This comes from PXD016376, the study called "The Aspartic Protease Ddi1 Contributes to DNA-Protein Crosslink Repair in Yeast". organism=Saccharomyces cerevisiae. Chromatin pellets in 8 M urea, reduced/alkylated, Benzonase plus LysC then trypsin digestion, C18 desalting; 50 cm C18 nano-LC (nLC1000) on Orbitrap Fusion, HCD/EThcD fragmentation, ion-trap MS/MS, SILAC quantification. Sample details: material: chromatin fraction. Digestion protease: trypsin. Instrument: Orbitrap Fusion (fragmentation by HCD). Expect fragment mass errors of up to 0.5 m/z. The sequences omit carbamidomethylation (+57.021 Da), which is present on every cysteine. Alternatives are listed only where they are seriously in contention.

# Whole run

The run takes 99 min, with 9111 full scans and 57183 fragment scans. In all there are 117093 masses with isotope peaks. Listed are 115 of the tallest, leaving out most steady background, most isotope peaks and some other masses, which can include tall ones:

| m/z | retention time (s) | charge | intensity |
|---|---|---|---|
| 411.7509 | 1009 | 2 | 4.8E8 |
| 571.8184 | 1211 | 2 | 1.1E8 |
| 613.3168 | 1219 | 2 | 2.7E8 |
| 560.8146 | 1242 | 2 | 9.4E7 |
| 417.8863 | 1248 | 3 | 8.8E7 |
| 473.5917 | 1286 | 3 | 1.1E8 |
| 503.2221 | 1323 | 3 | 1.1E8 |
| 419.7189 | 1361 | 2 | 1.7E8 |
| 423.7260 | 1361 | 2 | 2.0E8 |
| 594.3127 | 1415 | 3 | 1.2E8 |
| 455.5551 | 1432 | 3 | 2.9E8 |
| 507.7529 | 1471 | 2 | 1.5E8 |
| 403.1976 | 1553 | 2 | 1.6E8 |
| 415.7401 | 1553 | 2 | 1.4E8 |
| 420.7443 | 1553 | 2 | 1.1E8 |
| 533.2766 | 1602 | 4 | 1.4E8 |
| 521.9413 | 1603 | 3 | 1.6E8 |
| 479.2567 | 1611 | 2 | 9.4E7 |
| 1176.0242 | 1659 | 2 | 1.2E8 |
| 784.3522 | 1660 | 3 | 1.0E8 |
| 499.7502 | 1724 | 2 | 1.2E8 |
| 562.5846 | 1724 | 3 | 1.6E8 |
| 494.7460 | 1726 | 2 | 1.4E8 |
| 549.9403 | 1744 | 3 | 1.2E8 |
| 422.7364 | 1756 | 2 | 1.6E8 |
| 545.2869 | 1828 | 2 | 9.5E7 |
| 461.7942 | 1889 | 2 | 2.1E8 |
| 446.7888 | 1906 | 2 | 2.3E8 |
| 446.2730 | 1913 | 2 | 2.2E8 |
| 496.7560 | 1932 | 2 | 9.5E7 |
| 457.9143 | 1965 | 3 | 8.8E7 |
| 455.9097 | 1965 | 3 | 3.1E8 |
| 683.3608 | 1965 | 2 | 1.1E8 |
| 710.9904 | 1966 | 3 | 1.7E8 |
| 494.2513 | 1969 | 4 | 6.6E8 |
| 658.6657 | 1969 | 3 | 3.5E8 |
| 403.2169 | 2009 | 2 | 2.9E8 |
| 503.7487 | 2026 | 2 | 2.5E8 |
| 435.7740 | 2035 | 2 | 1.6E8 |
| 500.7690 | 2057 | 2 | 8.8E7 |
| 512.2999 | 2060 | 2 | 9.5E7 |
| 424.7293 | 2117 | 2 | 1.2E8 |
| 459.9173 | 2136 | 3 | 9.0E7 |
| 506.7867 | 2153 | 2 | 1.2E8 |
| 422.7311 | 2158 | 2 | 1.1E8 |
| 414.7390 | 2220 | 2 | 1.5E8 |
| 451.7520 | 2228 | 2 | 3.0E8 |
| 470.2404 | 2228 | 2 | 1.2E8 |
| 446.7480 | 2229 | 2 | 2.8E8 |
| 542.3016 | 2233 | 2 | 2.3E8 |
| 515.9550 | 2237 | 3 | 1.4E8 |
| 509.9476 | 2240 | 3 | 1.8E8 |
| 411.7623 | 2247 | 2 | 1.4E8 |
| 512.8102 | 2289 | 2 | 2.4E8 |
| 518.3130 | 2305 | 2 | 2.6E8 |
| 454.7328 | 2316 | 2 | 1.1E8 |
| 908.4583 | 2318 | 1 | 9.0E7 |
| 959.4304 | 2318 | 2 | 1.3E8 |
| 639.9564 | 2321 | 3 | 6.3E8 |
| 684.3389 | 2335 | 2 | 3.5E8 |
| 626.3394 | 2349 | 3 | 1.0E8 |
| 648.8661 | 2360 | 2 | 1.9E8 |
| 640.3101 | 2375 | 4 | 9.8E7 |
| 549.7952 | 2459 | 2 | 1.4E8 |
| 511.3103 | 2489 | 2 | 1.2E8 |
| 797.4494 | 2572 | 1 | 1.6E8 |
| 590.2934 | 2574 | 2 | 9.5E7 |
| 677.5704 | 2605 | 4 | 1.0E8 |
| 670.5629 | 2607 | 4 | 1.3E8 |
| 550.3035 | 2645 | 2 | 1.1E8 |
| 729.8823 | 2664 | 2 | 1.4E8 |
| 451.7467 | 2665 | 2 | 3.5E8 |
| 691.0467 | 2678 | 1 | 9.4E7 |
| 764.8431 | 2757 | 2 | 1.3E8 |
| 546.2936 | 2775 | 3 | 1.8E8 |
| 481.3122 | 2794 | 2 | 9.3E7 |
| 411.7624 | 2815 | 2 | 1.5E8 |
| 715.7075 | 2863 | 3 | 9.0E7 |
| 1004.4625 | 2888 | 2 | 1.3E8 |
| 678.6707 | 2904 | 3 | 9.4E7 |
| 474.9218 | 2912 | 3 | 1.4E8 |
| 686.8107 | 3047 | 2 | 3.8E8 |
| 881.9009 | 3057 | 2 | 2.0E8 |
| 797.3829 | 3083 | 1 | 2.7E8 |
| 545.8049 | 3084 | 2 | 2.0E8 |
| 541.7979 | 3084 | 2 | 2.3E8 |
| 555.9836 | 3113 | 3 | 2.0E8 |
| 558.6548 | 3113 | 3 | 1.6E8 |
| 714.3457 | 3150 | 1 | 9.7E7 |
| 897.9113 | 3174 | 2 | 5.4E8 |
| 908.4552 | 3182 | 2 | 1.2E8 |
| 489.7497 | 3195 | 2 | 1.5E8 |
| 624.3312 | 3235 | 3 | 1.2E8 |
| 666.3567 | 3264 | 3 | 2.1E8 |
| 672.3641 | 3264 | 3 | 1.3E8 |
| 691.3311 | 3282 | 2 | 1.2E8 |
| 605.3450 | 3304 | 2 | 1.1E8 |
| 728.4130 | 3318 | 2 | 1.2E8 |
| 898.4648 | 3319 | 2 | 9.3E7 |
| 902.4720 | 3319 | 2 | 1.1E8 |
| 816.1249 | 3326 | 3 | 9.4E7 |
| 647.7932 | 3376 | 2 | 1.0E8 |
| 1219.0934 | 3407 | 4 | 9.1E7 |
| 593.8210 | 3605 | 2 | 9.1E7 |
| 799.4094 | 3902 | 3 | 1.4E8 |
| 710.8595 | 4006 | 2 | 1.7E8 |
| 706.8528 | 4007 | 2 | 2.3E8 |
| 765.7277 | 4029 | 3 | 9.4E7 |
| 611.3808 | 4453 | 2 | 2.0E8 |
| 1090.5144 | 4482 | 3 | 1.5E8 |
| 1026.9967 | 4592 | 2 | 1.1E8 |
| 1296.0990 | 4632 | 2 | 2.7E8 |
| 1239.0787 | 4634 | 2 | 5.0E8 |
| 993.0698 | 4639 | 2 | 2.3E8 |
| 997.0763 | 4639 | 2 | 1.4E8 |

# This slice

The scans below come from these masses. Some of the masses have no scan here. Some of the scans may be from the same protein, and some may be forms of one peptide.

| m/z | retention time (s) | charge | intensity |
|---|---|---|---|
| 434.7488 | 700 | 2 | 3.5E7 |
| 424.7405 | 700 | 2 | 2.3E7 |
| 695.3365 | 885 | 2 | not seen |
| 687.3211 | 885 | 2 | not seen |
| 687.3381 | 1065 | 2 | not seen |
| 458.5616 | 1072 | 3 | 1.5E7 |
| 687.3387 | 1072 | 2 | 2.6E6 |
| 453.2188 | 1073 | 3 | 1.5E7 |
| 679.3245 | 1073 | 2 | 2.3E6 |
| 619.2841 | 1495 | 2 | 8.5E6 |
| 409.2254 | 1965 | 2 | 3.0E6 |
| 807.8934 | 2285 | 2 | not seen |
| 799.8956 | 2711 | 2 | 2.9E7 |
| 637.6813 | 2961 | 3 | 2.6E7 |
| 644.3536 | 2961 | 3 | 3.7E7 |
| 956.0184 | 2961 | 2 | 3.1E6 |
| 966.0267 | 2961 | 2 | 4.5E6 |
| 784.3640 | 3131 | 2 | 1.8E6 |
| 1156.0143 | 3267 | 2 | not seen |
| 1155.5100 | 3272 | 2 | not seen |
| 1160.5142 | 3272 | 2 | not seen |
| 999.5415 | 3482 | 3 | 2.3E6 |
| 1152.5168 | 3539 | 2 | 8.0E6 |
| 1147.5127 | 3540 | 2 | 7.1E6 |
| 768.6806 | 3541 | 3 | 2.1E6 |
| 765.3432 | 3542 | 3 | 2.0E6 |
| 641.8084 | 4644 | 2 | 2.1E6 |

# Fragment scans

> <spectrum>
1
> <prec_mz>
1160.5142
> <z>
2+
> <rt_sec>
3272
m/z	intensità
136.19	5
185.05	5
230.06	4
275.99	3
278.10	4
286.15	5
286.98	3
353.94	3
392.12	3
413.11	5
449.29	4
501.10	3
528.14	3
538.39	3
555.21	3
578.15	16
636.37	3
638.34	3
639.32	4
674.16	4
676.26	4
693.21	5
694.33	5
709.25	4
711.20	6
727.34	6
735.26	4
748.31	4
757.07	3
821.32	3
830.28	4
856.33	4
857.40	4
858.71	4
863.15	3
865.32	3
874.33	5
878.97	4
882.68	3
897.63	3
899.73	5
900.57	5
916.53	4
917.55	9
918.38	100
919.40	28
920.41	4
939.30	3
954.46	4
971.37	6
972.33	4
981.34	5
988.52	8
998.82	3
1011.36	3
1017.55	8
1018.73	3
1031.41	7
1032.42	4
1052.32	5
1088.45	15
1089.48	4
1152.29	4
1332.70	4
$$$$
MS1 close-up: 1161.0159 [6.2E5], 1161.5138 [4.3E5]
Fragment ions: y1 185.05, y2 286.15, y3 449.29, y4 578.15, y5 693.21, y6 821.32, y7 918.38, y8 1031.41, y9 1088.45, y11 1332.70, b3 278.10, b5 555.21, b7 727.34, b8 874.33, b9 988.52, y5-NH3 676.26, b6-H2O 638.34, b6-NH3 639.32, b7-H2O 709.25, b8-H2O 856.33, b9-NH3 971.37, a4 413.11, y7 isotope 919.40, b9-NH3 isotope 972.33, y8 isotope 1032.42, y9 isotope 1089.48
Putative peptide: YGGYNTAM(+15.99)NPFGIPQDEYTR(+10.01) (0.99)

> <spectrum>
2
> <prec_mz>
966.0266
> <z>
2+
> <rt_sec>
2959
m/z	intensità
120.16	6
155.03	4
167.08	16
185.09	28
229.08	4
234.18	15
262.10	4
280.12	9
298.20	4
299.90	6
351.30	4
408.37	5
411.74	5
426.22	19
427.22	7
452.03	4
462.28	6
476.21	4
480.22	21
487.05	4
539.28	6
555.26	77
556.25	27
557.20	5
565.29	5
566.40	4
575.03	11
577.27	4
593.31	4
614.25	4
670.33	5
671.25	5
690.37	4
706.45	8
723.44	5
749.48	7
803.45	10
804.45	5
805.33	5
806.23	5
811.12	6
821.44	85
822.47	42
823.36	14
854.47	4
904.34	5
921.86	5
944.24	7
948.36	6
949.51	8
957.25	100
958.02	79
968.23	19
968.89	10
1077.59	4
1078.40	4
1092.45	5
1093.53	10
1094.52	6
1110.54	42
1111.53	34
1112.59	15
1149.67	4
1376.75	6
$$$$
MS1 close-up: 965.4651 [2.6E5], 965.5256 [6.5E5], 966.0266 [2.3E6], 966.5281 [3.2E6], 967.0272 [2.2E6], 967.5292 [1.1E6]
Fragment ions: y1 185.09, y2 298.20, y3 426.22, y4 555.26, y5 670.33, y7 854.47, y9 1110.54, b2 280.12, b3 351.30, b4 480.22, b5 593.31, b6 706.45, b7 821.44, b8 949.51, b9 1077.59, b10++ 575.03, b12 1376.75, y1-H2O 167.08, y9-H2O 1092.45, y9-NH3 1093.53, b2-H2O 262.10, b4-H2O 462.28, b7-H2O 803.45, a5 565.29, prec-H2O++ 957.25, y3 isotope 427.22, y4 isotope 556.25, b7 isotope 822.47, y9-NH3 isotope 1094.52, y9 isotope 1111.53
Putative peptide: R(+10.01)IAELLDQQAIDEQLR(+10.01) (0.99)

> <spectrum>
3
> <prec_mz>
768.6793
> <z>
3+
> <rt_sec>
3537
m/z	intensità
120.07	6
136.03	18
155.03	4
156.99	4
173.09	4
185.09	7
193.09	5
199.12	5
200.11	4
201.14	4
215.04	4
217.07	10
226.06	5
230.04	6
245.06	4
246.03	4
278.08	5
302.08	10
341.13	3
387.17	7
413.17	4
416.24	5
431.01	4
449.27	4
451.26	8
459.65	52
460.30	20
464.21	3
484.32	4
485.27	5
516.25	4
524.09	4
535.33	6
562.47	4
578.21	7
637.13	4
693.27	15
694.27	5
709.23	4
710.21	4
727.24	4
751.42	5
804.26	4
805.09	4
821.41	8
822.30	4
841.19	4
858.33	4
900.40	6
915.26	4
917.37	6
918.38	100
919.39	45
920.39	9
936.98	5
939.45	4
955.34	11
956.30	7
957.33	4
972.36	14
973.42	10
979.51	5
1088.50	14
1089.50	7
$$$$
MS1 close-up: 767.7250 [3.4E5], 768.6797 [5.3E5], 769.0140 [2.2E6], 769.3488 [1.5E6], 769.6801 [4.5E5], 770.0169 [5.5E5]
Relative to scan 1, this peptide measures about 16.00 Da lighter. The peaks in common include that scan's b7, y1, y3, y4, y5, y6, y7 and y9. Moved by the same mass: scan 1's b8 to 858.33, b9 to 972.36.
Fragment ions: y1 185.09, y3 449.27, y4 578.21, y5 693.27, y6 821.41, y7 918.38, y7++ 459.65, y8++ 516.25, y9 1088.50, b3 278.08, b7 727.24, b8 858.33, b9 972.36, b10++ 535.33, y6-NH3 804.26, y7-H2O 900.40, b7-H2O 709.23, b7-NH3 710.21, b9-NH3 955.34, a2 193.09, a4 413.17, F immonium 120.07, Y immonium 136.03, y5 isotope 694.27, y6 isotope 822.30, y7 isotope 919.39, b9-NH3 isotope 956.30, b9 isotope 973.42, y9 isotope 1089.50
Putative peptide: YGGYNTAMNPFGIPQDEYTR(+10.01) (0.99)

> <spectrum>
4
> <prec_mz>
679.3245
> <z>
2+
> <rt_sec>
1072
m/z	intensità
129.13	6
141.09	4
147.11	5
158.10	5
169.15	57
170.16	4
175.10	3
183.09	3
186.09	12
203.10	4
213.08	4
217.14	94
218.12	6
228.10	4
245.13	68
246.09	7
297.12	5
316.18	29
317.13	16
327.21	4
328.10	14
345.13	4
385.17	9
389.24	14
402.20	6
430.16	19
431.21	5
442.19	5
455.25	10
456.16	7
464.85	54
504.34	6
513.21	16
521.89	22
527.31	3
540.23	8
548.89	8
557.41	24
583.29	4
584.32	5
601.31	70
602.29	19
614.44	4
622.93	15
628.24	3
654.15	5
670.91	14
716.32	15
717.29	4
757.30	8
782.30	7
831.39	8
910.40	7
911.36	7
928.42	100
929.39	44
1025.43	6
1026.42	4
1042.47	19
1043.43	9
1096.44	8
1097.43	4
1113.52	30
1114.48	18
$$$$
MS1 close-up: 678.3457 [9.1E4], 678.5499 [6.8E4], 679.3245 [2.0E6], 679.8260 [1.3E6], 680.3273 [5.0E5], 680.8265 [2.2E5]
Fragment ions: y1 147.11, y3 389.24, y4 504.34, y5 601.31, y6 716.32, y7 831.39, y8 928.42, y8++ 464.85, y9 1042.47, y9++ 521.89, y10 1113.52, y10++ 557.41, y11++ 622.93, b2 245.13, b3 316.18, b4 430.16, b5 527.31, b7 757.30, y1-H2O 129.13, y5-H2O 583.29, y5-NH3 584.32, y8-H2O 910.40, y9-NH3 1025.43, y10-NH3 1096.44, b2-NH3 228.10, a2 217.14, a4 402.20, b4 isotope 431.21, y5 isotope 602.29, y6 isotope 717.29, y8 isotope 929.39, y9-NH3 isotope 1026.42, y9 isotope 1043.43, y10-NH3 isotope 1097.43, y10 isotope 1114.48
Putative peptide: LMANPDDPDNKK (0.99)

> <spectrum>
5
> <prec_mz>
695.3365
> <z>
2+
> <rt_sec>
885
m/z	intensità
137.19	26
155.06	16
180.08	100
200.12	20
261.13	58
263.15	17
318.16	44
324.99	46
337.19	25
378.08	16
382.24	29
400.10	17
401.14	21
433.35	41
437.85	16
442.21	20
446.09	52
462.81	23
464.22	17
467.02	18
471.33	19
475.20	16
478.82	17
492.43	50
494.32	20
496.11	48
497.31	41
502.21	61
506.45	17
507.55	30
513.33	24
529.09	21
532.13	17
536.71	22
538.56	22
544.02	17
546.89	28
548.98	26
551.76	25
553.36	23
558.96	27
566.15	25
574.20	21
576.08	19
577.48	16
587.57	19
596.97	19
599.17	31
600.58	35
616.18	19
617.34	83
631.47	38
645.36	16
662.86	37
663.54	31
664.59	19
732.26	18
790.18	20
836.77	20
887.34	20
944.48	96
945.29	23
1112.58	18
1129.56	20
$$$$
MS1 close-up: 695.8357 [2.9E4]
Fragment ions: y1 155.06, y5 617.34, y6 732.26, y8 944.48, y10 1129.56, b2 261.13, b4 446.09, y1-H2O 137.19, y10-NH3 1112.58, y8 isotope 945.29
Putative peptide: LM(+15.99)ANPDDPDNK(+8.01)K(+8.01) (0.55)

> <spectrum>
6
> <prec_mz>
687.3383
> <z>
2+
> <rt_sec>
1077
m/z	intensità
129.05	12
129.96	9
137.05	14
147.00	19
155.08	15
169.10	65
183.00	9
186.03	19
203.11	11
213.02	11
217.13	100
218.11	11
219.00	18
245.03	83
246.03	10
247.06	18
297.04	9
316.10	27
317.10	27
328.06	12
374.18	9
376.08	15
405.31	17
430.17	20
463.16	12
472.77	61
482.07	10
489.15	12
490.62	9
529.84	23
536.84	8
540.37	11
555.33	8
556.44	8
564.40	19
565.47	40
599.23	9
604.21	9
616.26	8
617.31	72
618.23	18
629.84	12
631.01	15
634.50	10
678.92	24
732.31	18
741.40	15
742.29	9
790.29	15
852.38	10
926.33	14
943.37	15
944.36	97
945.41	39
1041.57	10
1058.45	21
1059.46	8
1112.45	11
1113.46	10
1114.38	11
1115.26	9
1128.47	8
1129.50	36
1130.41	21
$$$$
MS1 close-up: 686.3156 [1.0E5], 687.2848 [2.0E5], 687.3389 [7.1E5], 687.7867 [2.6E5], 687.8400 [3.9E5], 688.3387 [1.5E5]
Compared with scan 4, the neutral mass is about 16.03 Da heavier. The peaks in common include scan 4's b2, b3 and b4. Moved by the same mass, divided by the ion's charge: scan 4's y3 to 405.31, y5 to 617.31, y6 to 732.31, y8 to 944.36, y8++ to 472.77.
Fragment ions: y1 155.08, y3 405.31, y5 617.31, y6 732.31, y8 944.36, y8++ 472.77, y9 1058.45, y9++ 529.84, y10 1129.50, y10++ 565.47, y11++ 631.01, b2 245.03, b3 316.10, b4 430.17, y1-H2O 137.05, y10-NH3 1112.45, y10-H2O++ 556.44, a2 217.13, y5 isotope 618.23, y8 isotope 945.41, y9 isotope 1059.46, y10 isotope 1130.41
Putative peptide: LMANPDDPDNK(+8.01)K(+8.01) (0.99)

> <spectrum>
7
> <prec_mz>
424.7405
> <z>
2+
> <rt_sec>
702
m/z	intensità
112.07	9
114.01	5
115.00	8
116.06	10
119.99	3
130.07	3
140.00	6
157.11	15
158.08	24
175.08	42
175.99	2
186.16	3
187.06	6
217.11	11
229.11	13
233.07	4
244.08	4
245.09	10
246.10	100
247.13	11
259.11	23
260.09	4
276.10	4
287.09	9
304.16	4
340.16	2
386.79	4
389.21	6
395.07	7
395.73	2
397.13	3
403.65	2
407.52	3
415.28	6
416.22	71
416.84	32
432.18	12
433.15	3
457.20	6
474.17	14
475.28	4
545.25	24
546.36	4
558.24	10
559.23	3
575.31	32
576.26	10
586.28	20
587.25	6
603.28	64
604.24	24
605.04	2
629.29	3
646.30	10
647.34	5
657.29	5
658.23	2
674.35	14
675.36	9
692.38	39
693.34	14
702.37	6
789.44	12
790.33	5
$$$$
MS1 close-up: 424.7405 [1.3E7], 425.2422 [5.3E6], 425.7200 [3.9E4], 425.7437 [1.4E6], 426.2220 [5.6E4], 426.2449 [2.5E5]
Fragment ions: y1 175.08, y2 246.10, y4 432.18, y4++ 217.11, y5 545.25, y6 692.38, b2 304.16, b4 474.17, b5 603.28, b6 674.35, y1-H2O 157.11, y1-NH3 158.08, y2-NH3 229.11, b2-NH3 287.09, b4-NH3 457.20, b5-NH3 586.28, b6-NH3 657.29, a2 276.10, a3 389.21, a6 646.30, F immonium 119.99, y4 isotope 433.15, b4 isotope 475.28, y5 isotope 546.36, b5-NH3 isotope 587.25, b5 isotope 604.24, b6-NH3 isotope 658.23, y6 isotope 693.34
Putative peptide: RFIGEAR (0.99)

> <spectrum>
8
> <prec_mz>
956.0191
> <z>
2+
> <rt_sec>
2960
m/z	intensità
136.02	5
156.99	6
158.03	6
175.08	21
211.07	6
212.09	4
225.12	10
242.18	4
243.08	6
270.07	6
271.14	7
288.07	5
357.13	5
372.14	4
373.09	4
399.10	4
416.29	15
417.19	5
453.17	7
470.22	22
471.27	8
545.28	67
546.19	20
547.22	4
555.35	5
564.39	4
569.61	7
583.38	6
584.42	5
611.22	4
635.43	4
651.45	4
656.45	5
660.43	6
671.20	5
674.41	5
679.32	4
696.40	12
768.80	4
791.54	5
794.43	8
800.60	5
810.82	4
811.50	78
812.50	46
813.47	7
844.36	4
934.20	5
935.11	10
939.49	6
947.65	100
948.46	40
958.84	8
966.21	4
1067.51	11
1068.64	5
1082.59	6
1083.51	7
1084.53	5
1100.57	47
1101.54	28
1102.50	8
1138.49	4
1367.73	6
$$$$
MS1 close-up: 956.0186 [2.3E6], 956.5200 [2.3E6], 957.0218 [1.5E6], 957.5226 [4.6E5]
Fragment ions: y1 175.08, y2 288.07, y3 416.29, y4 545.28, y5 660.43, y7 844.36, y9 1100.57, b4 470.22, b5 583.38, b6 696.40, b7 811.50, b8 939.49, b9 1067.51, b10 1138.49, y1-H2O 156.99, y1-NH3 158.03, y2-NH3 271.14, y9-H2O 1082.59, y9-NH3 1083.51, b4-NH3 453.17, b6-NH3 679.32, b7-NH3 794.43, a2 242.18, a5 555.35, y3 isotope 417.19, b4 isotope 471.27, y4 isotope 546.19, b7 isotope 812.50, b9 isotope 1068.64, y9-NH3 isotope 1084.53, y9 isotope 1101.54
Putative peptide: RIAELLDQQAIDEQLR (0.99)

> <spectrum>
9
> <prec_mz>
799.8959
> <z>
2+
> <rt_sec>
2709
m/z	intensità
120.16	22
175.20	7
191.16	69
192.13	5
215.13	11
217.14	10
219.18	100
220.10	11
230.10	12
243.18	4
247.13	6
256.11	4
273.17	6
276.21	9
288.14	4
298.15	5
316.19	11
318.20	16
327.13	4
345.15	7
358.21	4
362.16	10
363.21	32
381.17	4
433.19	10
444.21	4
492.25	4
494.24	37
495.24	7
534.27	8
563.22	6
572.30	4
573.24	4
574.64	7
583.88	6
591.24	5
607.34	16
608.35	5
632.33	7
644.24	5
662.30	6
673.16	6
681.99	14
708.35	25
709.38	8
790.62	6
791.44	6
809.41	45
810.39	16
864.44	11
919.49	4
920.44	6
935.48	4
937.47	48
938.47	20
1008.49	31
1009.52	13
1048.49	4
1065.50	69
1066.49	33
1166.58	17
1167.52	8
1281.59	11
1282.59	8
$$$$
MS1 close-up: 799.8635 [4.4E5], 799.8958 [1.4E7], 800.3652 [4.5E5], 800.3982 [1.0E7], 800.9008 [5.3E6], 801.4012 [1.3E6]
Fragment ions: y1 175.20, y2 276.21, y3 363.21, y4 494.24, y5 607.34, y6 708.35, y7 809.41, y8 937.47, y9 1008.49, y10 1065.50, y11 1166.58, y11++ 583.88, y12 1281.59, b2 219.18, b3 318.20, b4 433.19, b5 534.27, b6 591.24, b7 662.30, y3-H2O 345.15, y8-H2O 919.49, y8-NH3 920.44, y10-NH3 1048.49, y12-H2O++ 632.33, y13-H2O++ 681.99, b6-H2O 573.24, b7-H2O 644.24, a2 191.16, a6 563.22, F immonium 120.16, y4 isotope 495.24, y5 isotope 608.35, y6 isotope 709.38, y7 isotope 810.39, y8 isotope 938.47, y9 isotope 1009.52, y10 isotope 1066.49, y11 isotope 1167.52, y12 isotope 1282.59
Putative peptide: AFVDTGAQTTIMSTR (0.99)

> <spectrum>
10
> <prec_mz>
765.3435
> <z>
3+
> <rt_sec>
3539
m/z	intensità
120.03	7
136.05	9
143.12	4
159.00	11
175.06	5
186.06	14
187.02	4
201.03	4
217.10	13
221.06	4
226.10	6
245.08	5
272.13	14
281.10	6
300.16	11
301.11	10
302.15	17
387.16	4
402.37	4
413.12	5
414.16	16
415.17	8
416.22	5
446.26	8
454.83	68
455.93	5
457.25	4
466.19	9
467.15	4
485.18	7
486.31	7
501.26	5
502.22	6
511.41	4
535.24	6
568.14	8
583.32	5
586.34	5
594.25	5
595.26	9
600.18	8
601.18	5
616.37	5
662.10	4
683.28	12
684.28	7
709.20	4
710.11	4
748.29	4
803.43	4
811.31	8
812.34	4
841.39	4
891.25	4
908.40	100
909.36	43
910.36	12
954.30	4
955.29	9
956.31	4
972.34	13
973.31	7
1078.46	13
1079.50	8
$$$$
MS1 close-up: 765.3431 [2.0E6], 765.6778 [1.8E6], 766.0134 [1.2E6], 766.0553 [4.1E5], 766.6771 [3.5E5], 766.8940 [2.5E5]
Relative to scan 3, the neutral mass is about 10.01 Da lighter. The peaks in common include scan 3's b9 and b10++. Moved by the same mass: scan 3's y1 to 175.06, y4 to 568.14, y5 to 683.28, y6 to 811.31, y7 to 908.40.
Fragment ions: y1 175.06, y4 568.14, y5 683.28, y6 811.31, y7 908.40, y7++ 454.83, y9 1078.46, b2 221.06, b9 972.34, b10++ 535.24, b9-H2O 954.30, b9-NH3 955.29, a4 413.12, F immonium 120.03, Y immonium 136.05, y6 isotope 812.34, y7 isotope 909.36, b9-NH3 isotope 956.31, b9 isotope 973.31, y9 isotope 1079.50
Putative peptide: YGGYNTAMNPFGIPQDEYTR (0.90)

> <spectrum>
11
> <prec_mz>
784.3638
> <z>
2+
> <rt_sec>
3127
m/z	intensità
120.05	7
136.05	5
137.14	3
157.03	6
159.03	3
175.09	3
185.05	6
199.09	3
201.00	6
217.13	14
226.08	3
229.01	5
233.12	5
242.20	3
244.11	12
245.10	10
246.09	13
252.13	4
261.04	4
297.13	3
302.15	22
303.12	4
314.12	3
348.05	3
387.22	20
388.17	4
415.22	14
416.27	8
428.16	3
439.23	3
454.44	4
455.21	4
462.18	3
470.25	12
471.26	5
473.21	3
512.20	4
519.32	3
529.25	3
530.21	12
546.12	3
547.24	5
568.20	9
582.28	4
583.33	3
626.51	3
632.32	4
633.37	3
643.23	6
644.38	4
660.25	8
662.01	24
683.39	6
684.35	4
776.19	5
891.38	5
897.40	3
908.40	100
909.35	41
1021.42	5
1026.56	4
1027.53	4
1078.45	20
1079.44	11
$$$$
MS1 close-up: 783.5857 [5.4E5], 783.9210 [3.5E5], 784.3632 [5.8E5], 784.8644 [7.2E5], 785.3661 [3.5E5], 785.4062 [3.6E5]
Compared with scan 10, the neutral mass is about 726.30 Da lighter. The peaks in common include that scan's y1, y4, y5, y7 and y9. Moved by the same mass: that scan's b9 to 246.09 (b2 here).
Fragment ions: y1 175.09, y3 439.23, y4 568.20, y5 683.39, y7 908.40, y8 1021.42, y9 1078.45, y11++ 662.01, b2 246.09, b5 547.24, b6 660.25, y1-H2O 157.03, y7-NH3 891.38, b2-NH3 229.01, b4-NH3 473.21, b5-H2O 529.25, b5-NH3 530.21, b6-NH3 643.23, a4 462.18, a5 519.32, a6 632.32, F immonium 120.05, Y immonium 136.05, y7 isotope 909.35, y9 isotope 1079.44
Putative peptide: MNPFGIPQDEYTR (0.99)

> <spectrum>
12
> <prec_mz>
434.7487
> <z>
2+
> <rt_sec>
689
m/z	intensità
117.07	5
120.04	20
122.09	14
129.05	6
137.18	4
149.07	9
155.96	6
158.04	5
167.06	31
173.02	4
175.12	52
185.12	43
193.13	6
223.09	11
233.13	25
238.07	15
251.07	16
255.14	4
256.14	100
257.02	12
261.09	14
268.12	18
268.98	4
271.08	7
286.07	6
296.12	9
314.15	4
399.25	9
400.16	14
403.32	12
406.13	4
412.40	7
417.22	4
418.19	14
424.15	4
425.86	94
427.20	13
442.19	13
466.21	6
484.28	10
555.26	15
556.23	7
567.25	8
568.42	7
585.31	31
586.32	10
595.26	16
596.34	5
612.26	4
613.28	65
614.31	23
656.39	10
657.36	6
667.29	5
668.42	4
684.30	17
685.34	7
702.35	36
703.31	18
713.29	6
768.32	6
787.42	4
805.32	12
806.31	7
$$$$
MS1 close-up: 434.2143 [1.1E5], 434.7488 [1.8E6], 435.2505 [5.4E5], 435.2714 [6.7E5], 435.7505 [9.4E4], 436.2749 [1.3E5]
Fragment ions: y1 185.12, y2 256.14, y4 442.19, y5 555.26, y6 702.35, b2 314.15, b3 427.20, b4 484.28, b5 613.28, b6 684.30, y1-H2O 167.06, y2-H2O 238.07, y4-H2O 424.15, b2-H2O 296.12, b4-H2O 466.21, b5-H2O 595.26, b6-NH3 667.29, a2 286.07, a3 399.25, a6 656.39, prec-H2O++ 425.86, F immonium 120.04, y5 isotope 556.23, b5 isotope 614.31, y6 isotope 703.31
Putative peptide: R(+10.01)FIGEAR(+10.01) (0.99)

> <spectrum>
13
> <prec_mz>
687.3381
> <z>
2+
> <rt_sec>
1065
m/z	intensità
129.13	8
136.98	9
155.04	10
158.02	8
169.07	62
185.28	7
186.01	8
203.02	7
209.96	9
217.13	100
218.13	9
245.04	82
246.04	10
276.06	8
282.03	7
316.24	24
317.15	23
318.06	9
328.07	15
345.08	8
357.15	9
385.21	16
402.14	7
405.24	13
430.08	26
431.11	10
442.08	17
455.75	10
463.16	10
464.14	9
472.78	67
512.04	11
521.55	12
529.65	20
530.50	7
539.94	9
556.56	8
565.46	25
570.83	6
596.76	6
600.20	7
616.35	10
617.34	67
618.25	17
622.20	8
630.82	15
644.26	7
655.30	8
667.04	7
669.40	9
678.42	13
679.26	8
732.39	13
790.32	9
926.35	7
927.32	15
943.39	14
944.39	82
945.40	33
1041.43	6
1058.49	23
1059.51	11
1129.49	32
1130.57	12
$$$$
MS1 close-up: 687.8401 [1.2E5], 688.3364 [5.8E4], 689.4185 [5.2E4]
The same precursor as scan 6 and at about the same time. Shared peaks include scan 6's y6, y8, y8++, y9, y9++, y10, y10++ and y11++.
Fragment ions: y1 155.04, y3 405.24, y5 617.34, y6 732.39, y8 944.39, y8++ 472.78, y9 1058.49, y9++ 529.65, y10 1129.49, y10++ 565.46, y11++ 630.82, b2 245.04, b3 316.24, b4 430.08, y5-NH3 600.20, y8-H2O 926.35, y9-NH3 1041.43, a2 217.13, a4 402.14, prec-H2O++ 678.42, b4 isotope 431.11, y5 isotope 618.25, y8 isotope 945.40, y9 isotope 1059.51, y10 isotope 1130.57
Putative peptide: LMANPDDPDNK(+8.01)K(+8.01) (0.99)

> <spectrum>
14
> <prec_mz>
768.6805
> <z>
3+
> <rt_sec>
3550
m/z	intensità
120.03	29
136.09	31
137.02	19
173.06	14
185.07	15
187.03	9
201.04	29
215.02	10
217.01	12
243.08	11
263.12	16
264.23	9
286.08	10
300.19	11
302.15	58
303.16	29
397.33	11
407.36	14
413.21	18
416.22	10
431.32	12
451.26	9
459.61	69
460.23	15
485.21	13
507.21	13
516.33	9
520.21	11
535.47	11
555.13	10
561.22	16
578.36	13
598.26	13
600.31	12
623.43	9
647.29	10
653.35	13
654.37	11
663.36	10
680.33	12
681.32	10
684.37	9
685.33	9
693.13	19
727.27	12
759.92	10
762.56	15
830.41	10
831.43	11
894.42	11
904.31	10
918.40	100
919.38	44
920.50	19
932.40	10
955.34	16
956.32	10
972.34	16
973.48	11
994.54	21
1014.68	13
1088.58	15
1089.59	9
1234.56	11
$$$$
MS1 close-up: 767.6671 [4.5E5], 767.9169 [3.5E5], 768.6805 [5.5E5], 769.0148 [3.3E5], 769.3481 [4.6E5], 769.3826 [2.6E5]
The same precursor as scan 3 and at about the same time. Recurring here: that scan's b10++, y1, y4, y5, y7, y7++, y8++ and y9.
Fragment ions: y1 185.07, y2 286.08, y4 578.36, y5 693.13, y7 918.40, y7++ 459.61, y8++ 516.33, y9 1088.58, y16++ 932.40, b5 555.13, b7 727.27, b9 972.34, b10++ 535.47, y4-NH3 561.22, b9-NH3 955.34, F immonium 120.03, Y immonium 136.09, y7 isotope 919.38, b9-NH3 isotope 956.32, b9 isotope 973.48, y9 isotope 1089.59
Putative peptide: YGGYNTAMNPFGIPQDEYTR(+10.01) (0.99)

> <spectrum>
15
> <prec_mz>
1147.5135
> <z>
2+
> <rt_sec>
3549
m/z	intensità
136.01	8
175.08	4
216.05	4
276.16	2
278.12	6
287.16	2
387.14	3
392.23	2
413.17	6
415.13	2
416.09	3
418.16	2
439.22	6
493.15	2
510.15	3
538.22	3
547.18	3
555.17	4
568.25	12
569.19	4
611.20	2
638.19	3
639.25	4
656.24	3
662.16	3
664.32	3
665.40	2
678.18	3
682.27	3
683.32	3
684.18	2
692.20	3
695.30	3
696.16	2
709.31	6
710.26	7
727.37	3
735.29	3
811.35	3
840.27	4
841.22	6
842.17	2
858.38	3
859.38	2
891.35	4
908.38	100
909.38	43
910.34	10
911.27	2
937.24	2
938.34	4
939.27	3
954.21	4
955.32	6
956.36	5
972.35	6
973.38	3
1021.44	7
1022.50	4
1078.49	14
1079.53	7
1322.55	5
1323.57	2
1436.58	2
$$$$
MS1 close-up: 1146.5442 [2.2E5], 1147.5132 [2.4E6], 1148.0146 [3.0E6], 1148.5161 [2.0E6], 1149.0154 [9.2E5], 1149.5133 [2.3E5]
The same neutral mass as scan 10, at another charge and at about the same time. The peaks in common include scan 10's b9, y1, y4, y5, y6, y7 and y9.
Fragment ions: y1 175.08, y2 276.16, y3 439.22, y4 568.25, y5 683.32, y6 811.35, y7 908.38, y8 1021.44, y9 1078.49, y11 1322.55, y12 1436.58, b3 278.12, b5 555.17, b6 656.24, b7 727.37, b8 858.38, b9 972.35, y7-NH3 891.35, b5-NH3 538.22, b6-H2O 638.19, b6-NH3 639.25, b7-H2O 709.31, b7-NH3 710.26, b8-H2O 840.27, b8-NH3 841.22, b9-NH3 955.32, a4 413.17, y4 isotope 569.19, b8-NH3 isotope 842.17, y7 isotope 909.38, b9-NH3 isotope 956.36, b9 isotope 973.38, y8 isotope 1022.50, y9 isotope 1079.53, y11 isotope 1323.57
Putative peptide: YGGYNTAMNPFGIPQDEYTR (0.99)

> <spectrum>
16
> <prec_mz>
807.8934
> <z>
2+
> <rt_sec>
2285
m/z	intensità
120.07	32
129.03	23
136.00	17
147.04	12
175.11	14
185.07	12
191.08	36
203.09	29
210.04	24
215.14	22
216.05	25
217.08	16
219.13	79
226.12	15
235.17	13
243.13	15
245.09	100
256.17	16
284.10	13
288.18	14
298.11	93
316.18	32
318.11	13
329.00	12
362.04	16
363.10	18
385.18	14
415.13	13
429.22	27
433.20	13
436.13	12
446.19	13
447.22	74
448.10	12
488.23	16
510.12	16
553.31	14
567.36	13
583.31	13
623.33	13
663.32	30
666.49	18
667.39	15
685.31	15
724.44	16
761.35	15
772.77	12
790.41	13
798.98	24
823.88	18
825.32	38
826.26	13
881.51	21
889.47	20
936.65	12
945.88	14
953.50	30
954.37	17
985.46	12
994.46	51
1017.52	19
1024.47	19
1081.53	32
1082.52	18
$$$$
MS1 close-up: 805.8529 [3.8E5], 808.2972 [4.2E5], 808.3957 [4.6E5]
Relative to scan 9, the neutral mass is about 16.00 Da heavier. Shared peaks include scan 9's b2, b3, b4, y1 and y3. Moved by the same mass: that scan's y4 to 510.12, y5 to 623.33, y6 to 724.44, y7 to 825.32, y8 to 953.50.
Fragment ions: y1 175.11, y3 363.10, y4 510.12, y5 623.33, y6 724.44, y7 825.32, y8 953.50, y9 1024.47, y10 1081.53, b2 219.13, b3 318.11, b4 433.20, b8 790.41, b4-H2O 415.13, a2 191.08, prec-H2O++ 798.98, F immonium 120.07, y7 isotope 826.26, y8 isotope 954.37, y10 isotope 1082.52
Putative peptide: AFVDTGAQTTIM(+15.99)STR (0.99)

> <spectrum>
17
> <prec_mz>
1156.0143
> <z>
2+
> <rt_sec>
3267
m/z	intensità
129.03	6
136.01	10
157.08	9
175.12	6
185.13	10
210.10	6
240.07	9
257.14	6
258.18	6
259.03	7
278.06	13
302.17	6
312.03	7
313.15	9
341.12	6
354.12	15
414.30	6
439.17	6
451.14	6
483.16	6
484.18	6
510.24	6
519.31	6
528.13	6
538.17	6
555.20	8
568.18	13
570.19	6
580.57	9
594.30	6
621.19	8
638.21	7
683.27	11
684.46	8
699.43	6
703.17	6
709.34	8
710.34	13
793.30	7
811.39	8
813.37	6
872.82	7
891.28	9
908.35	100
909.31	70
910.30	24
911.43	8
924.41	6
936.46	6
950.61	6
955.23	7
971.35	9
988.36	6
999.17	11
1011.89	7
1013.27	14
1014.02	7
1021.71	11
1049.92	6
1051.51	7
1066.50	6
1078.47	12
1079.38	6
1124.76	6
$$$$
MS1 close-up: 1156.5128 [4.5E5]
Fragment ions: y1 175.12, y3 439.17, y4 568.18, y5 683.27, y6 811.39, y7 908.35, y9 1078.47, b3 278.06, b5 555.20, b9 988.36, y1-H2O 157.08, y2-H2O 258.18, y2-NH3 259.03, y6-H2O 793.30, y7-NH3 891.28, b5-NH3 538.17, b6-H2O 638.21, b7-H2O 709.34, b7-NH3 710.34, b9-NH3 971.35, y7 isotope 909.31, y9 isotope 1079.38
Putative peptide: YGGYNTAM(+15.99)NPFGIPQDEYTR at M+1 (0.99)

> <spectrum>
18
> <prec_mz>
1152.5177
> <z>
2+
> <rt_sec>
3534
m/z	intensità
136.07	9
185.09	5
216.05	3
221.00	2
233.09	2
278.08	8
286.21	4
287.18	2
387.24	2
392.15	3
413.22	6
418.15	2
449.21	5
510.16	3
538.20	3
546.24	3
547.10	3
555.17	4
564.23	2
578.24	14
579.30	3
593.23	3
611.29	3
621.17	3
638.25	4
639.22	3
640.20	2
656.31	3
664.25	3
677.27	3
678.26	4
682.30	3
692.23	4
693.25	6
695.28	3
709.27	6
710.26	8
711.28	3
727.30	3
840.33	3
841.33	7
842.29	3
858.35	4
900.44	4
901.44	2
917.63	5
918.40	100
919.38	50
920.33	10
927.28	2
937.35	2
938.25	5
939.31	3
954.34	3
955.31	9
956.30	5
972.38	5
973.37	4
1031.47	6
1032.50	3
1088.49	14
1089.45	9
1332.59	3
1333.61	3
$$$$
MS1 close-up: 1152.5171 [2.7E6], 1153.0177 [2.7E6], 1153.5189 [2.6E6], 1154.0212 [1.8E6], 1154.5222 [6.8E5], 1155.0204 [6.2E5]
The same neutral mass as scan 14, at another charge and at about the same time. The peaks in common include scan 14's b7, b9, y1, y2, y4, y5, y7 and y9.
Fragment ions: y1 185.09, y2 286.21, y3 449.21, y4 578.24, y5 693.25, y7 918.40, y8 1031.47, y9 1088.49, y11 1332.59, b2 221.00, b3 278.08, b5 555.17, b6 656.31, b7 727.30, b8 858.35, b9 972.38, y7-H2O 900.44, b5-NH3 538.20, b6-H2O 638.25, b7-H2O 709.27, b7-NH3 710.26, b8-H2O 840.33, b8-NH3 841.33, b9-H2O 954.34, b9-NH3 955.31, a4 413.22, y4 isotope 579.30, b7-NH3 isotope 711.28, b8-NH3 isotope 842.29, y7 isotope 919.38, b9-NH3 isotope 956.30, b9 isotope 973.37, y8 isotope 1032.50, y9 isotope 1089.45, y11 isotope 1333.61
Putative peptide: YGGYNTAMNPFGIPQDEYTR(+10.01) (0.99)

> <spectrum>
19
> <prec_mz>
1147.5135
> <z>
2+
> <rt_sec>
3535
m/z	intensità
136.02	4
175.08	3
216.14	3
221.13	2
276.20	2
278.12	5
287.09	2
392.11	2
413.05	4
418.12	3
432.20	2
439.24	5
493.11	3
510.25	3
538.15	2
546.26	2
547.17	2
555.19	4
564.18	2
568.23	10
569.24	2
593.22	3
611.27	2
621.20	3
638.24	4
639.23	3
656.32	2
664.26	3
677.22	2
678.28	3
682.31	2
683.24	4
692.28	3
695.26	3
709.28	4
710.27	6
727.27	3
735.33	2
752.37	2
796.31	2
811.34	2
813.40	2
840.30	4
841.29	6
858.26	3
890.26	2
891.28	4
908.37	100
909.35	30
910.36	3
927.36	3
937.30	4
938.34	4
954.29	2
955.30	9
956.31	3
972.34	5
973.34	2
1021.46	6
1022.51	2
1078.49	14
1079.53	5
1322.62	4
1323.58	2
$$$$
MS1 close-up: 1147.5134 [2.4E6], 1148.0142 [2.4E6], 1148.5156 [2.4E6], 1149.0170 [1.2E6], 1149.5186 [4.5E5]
The same precursor as scan 15 and at about the same time. Recurring here: that scan's y3, y4, y5, y6, y7, y8, y9 and y11.
Fragment ions: y1 175.08, y2 276.20, y3 439.24, y4 568.23, y5 683.24, y6 811.34, y7 908.37, y8 1021.46, y9 1078.49, y11 1322.62, y16++ 927.36, b2 221.13, b3 278.12, b5 555.19, b6 656.32, b7 727.27, b8 858.26, b9 972.34, y7-NH3 891.28, b5-NH3 538.15, b6-H2O 638.24, b7-H2O 709.28, b7-NH3 710.27, b8-H2O 840.30, b8-NH3 841.29, b9-H2O 954.29, b9-NH3 955.30, y4 isotope 569.24, y7 isotope 909.35, b9-NH3 isotope 956.31, b9 isotope 973.34, y8 isotope 1022.51, y9 isotope 1079.53, y11 isotope 1323.58
Putative peptide: YGGYNTAMNPFGIPQDEYTR (0.99)

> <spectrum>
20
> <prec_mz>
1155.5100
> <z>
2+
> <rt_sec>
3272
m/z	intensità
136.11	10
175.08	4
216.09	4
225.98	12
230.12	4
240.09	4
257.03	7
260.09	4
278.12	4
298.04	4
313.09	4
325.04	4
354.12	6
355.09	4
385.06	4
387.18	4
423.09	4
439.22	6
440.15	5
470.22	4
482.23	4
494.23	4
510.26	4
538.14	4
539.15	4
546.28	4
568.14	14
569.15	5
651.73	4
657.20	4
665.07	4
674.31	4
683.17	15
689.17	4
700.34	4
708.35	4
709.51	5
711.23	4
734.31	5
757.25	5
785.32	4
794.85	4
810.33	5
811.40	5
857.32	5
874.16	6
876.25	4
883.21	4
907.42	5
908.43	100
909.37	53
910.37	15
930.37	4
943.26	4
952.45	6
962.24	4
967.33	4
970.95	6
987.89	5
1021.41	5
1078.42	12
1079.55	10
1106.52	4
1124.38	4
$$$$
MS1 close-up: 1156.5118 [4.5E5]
Relative to scan 1, this peptide measures about 10.01 Da lighter. Recurring here: that scan's b3 and b8. Shifted by that mass: scan 1's y1 to 175.08, y3 to 439.22, y4 to 568.14, y5 to 683.17, y6 to 811.40.
Fragment ions: y1 175.08, y3 439.22, y4 568.14, y5 683.17, y6 811.40, y7 908.43, y8 1021.41, y9 1078.42, b3 278.12, b8 874.16, b3-H2O 260.09, b4-H2O 423.09, b5-NH3 538.14, b8-NH3 857.32, y4 isotope 569.15, y7 isotope 909.37, y9 isotope 1079.55
Putative peptide: YGGYNTAM(+15.99)NPFGIPQDEYTR (0.99)

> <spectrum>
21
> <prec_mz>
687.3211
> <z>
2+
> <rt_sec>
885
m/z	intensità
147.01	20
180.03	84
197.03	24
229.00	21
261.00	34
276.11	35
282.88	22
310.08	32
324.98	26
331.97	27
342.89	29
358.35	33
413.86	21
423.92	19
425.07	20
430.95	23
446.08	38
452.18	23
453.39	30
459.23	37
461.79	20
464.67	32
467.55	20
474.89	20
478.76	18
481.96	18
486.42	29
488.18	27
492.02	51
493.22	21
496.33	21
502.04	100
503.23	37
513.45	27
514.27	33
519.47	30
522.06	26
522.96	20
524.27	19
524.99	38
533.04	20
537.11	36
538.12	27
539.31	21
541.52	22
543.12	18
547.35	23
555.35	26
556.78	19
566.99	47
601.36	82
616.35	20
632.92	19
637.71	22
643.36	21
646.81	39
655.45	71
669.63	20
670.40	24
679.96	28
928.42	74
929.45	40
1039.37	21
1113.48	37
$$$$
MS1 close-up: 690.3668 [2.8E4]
Compared with scan 4, this peptide measures about 15.99 Da heavier. The peaks in common include scan 4's y1, y5, y8, y8++ and y10. Moved by the same mass: scan 4's b2 to 261.00, b3 to 331.97, b4 to 446.08, b5 to 543.12.
Fragment ions: y1 147.01, y5 601.36, y8 928.42, y8++ 464.67, y10 1113.48, b2 261.00, b3 331.97, b4 446.08, b5 543.12, y8 isotope 929.45
Putative peptide: LM(+15.99)ANPDDPDNKK (0.95)

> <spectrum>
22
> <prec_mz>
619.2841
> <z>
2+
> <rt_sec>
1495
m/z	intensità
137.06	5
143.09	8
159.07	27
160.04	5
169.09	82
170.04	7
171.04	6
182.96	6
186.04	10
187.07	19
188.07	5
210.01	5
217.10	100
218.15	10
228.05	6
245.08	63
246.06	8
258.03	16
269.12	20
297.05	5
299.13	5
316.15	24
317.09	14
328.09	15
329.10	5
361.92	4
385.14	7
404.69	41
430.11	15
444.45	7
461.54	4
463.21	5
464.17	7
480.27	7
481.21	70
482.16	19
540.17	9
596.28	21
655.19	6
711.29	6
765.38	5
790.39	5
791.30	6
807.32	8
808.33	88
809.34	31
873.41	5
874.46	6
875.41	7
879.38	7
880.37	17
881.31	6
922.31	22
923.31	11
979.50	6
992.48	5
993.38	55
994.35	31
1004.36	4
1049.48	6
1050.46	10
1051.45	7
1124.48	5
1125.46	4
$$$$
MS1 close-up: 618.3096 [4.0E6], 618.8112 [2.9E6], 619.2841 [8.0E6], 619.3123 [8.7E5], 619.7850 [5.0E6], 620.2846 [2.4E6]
Against scan 13, the neutral mass is about 136.11 Da lighter. Recurring here: that scan's b2, b3 and b4. Shifted by that mass, divided by the ion's charge: that scan's y3 to 269.12 (y2 here), y5 to 481.21 (y4 here), y6 to 596.28 (y5 here), y8 to 808.33 (y7 here), y8++ to 404.69 (y7++ here).
Fragment ions: y2 269.12, y4 481.21, y5 596.28, y6 711.29, y7 808.33, y7++ 404.69, y8 922.31, y9 993.38, y10 1124.48, b2 245.08, b3 316.15, b4 430.11, y1-H2O 137.06, y4-H2O 463.21, y4-NH3 464.17, y7-H2O 790.39, y7-NH3 791.30, b2-NH3 228.05, a2 217.10, y4 isotope 482.16, y7 isotope 809.34, y8 isotope 923.31, y9 isotope 994.35, y10 isotope 1125.46
Putative peptide: LMANPDDPDNK(+8.01) (0.99)

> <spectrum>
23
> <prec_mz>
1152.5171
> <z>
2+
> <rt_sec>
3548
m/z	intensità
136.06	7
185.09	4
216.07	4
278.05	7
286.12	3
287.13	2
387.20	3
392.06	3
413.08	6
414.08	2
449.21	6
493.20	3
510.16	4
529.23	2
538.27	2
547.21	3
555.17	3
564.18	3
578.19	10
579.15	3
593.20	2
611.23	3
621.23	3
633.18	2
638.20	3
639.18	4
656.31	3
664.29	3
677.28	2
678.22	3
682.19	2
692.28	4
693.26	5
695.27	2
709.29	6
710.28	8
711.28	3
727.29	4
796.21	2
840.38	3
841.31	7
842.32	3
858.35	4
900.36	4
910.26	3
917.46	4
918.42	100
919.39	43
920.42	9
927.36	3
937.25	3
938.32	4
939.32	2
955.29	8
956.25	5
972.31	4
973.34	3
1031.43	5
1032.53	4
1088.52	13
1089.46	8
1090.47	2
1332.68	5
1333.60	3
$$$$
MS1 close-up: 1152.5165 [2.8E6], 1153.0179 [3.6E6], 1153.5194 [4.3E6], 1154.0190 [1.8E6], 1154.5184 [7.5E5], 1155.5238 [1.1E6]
Same neutral mass as scan 14, at another charge and at about the same time. Shared peaks include that scan's b7, b9, y1, y2, y4, y5, y7 and y9.
Fragment ions: y1 185.09, y2 286.12, y3 449.21, y4 578.19, y5 693.26, y7 918.42, y8 1031.43, y9 1088.52, y11 1332.68, b3 278.05, b5 555.17, b6 656.31, b7 727.29, b8 858.35, b9 972.31, y7-H2O 900.36, b5-NH3 538.27, b6-H2O 638.20, b6-NH3 639.18, b7-H2O 709.29, b7-NH3 710.28, b8-H2O 840.38, b8-NH3 841.31, b9-NH3 955.29, a4 413.08, y4 isotope 579.15, b7-NH3 isotope 711.28, b8-NH3 isotope 842.32, y7 isotope 919.39, b9-NH3 isotope 956.25, b9 isotope 973.34, y8 isotope 1032.53, y9 isotope 1089.46, y11 isotope 1333.60
Putative peptide: YGGYNTAMNPFGIPQDEYTR(+10.01) (0.99)

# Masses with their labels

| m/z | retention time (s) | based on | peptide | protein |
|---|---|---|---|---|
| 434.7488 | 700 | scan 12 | R(+10.01)FIGEAR(+10.01) | DDI1 |
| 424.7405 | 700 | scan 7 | RFIGEAR | DDI1 |
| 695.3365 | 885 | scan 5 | LM(+15.99)ANPDDPDNK(+8.01)K(+8.01) (uncertain) | DDI1, if the peptide is right |
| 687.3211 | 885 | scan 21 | LM(+15.99)ANPDDPDNKK | DDI1 |
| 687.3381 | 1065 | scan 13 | LMANPDDPDNK(+8.01)K(+8.01) | DDI1 |
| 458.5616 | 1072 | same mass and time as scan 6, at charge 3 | LMANPDDPDNK(+8.01)K(+8.01) | DDI1 |
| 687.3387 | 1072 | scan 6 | LMANPDDPDNK(+8.01)K(+8.01) | DDI1 |
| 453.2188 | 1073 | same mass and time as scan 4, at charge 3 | LMANPDDPDNKK | DDI1 |
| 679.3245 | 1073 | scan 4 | LMANPDDPDNKK | DDI1 |
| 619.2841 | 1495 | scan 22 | LMANPDDPDNK(+8.01) | DDI1 |
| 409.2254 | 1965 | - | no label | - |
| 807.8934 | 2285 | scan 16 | AFVDTGAQTTIM(+15.99)STR | DDI1 |
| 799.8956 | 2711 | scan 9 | AFVDTGAQTTIMSTR | DDI1 |
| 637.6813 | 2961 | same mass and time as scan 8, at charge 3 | RIAELLDQQAIDEQLR | DDI1 |
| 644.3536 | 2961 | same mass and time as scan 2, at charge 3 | R(+10.01)IAELLDQQAIDEQLR(+10.01) | DDI1 |
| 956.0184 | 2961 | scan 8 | RIAELLDQQAIDEQLR | DDI1 |
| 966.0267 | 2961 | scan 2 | R(+10.01)IAELLDQQAIDEQLR(+10.01) | DDI1 |
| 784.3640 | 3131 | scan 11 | MNPFGIPQDEYTR | DDI1 |
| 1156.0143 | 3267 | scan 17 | YGGYNTAM(+15.99)NPFGIPQDEYTR at M+1 | DDI1 |
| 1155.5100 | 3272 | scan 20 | YGGYNTAM(+15.99)NPFGIPQDEYTR | DDI1 |
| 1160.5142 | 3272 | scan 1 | YGGYNTAM(+15.99)NPFGIPQDEYTR(+10.01) | DDI1 |
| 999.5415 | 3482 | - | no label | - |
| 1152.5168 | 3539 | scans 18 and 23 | YGGYNTAMNPFGIPQDEYTR(+10.01) | DDI1 |
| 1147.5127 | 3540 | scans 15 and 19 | YGGYNTAMNPFGIPQDEYTR | DDI1 |
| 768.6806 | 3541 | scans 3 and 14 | YGGYNTAMNPFGIPQDEYTR(+10.01) | DDI1 |
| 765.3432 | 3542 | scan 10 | YGGYNTAMNPFGIPQDEYTR | DDI1 |
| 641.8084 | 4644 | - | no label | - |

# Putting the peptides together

- Scans 1, 2, 3, 4, 6, 7, 8, 9, 10, 11, 12, 13, 14, 15, 16, 17, 18, 19, 20, 21, 22 and 23: 7 peptides of DNA damage-inducible protein 1 (DDI1, P40087). These scans cover residues 141-188, 217-231 and 245-251 of its 428 residues. Scan 5 may belong here too.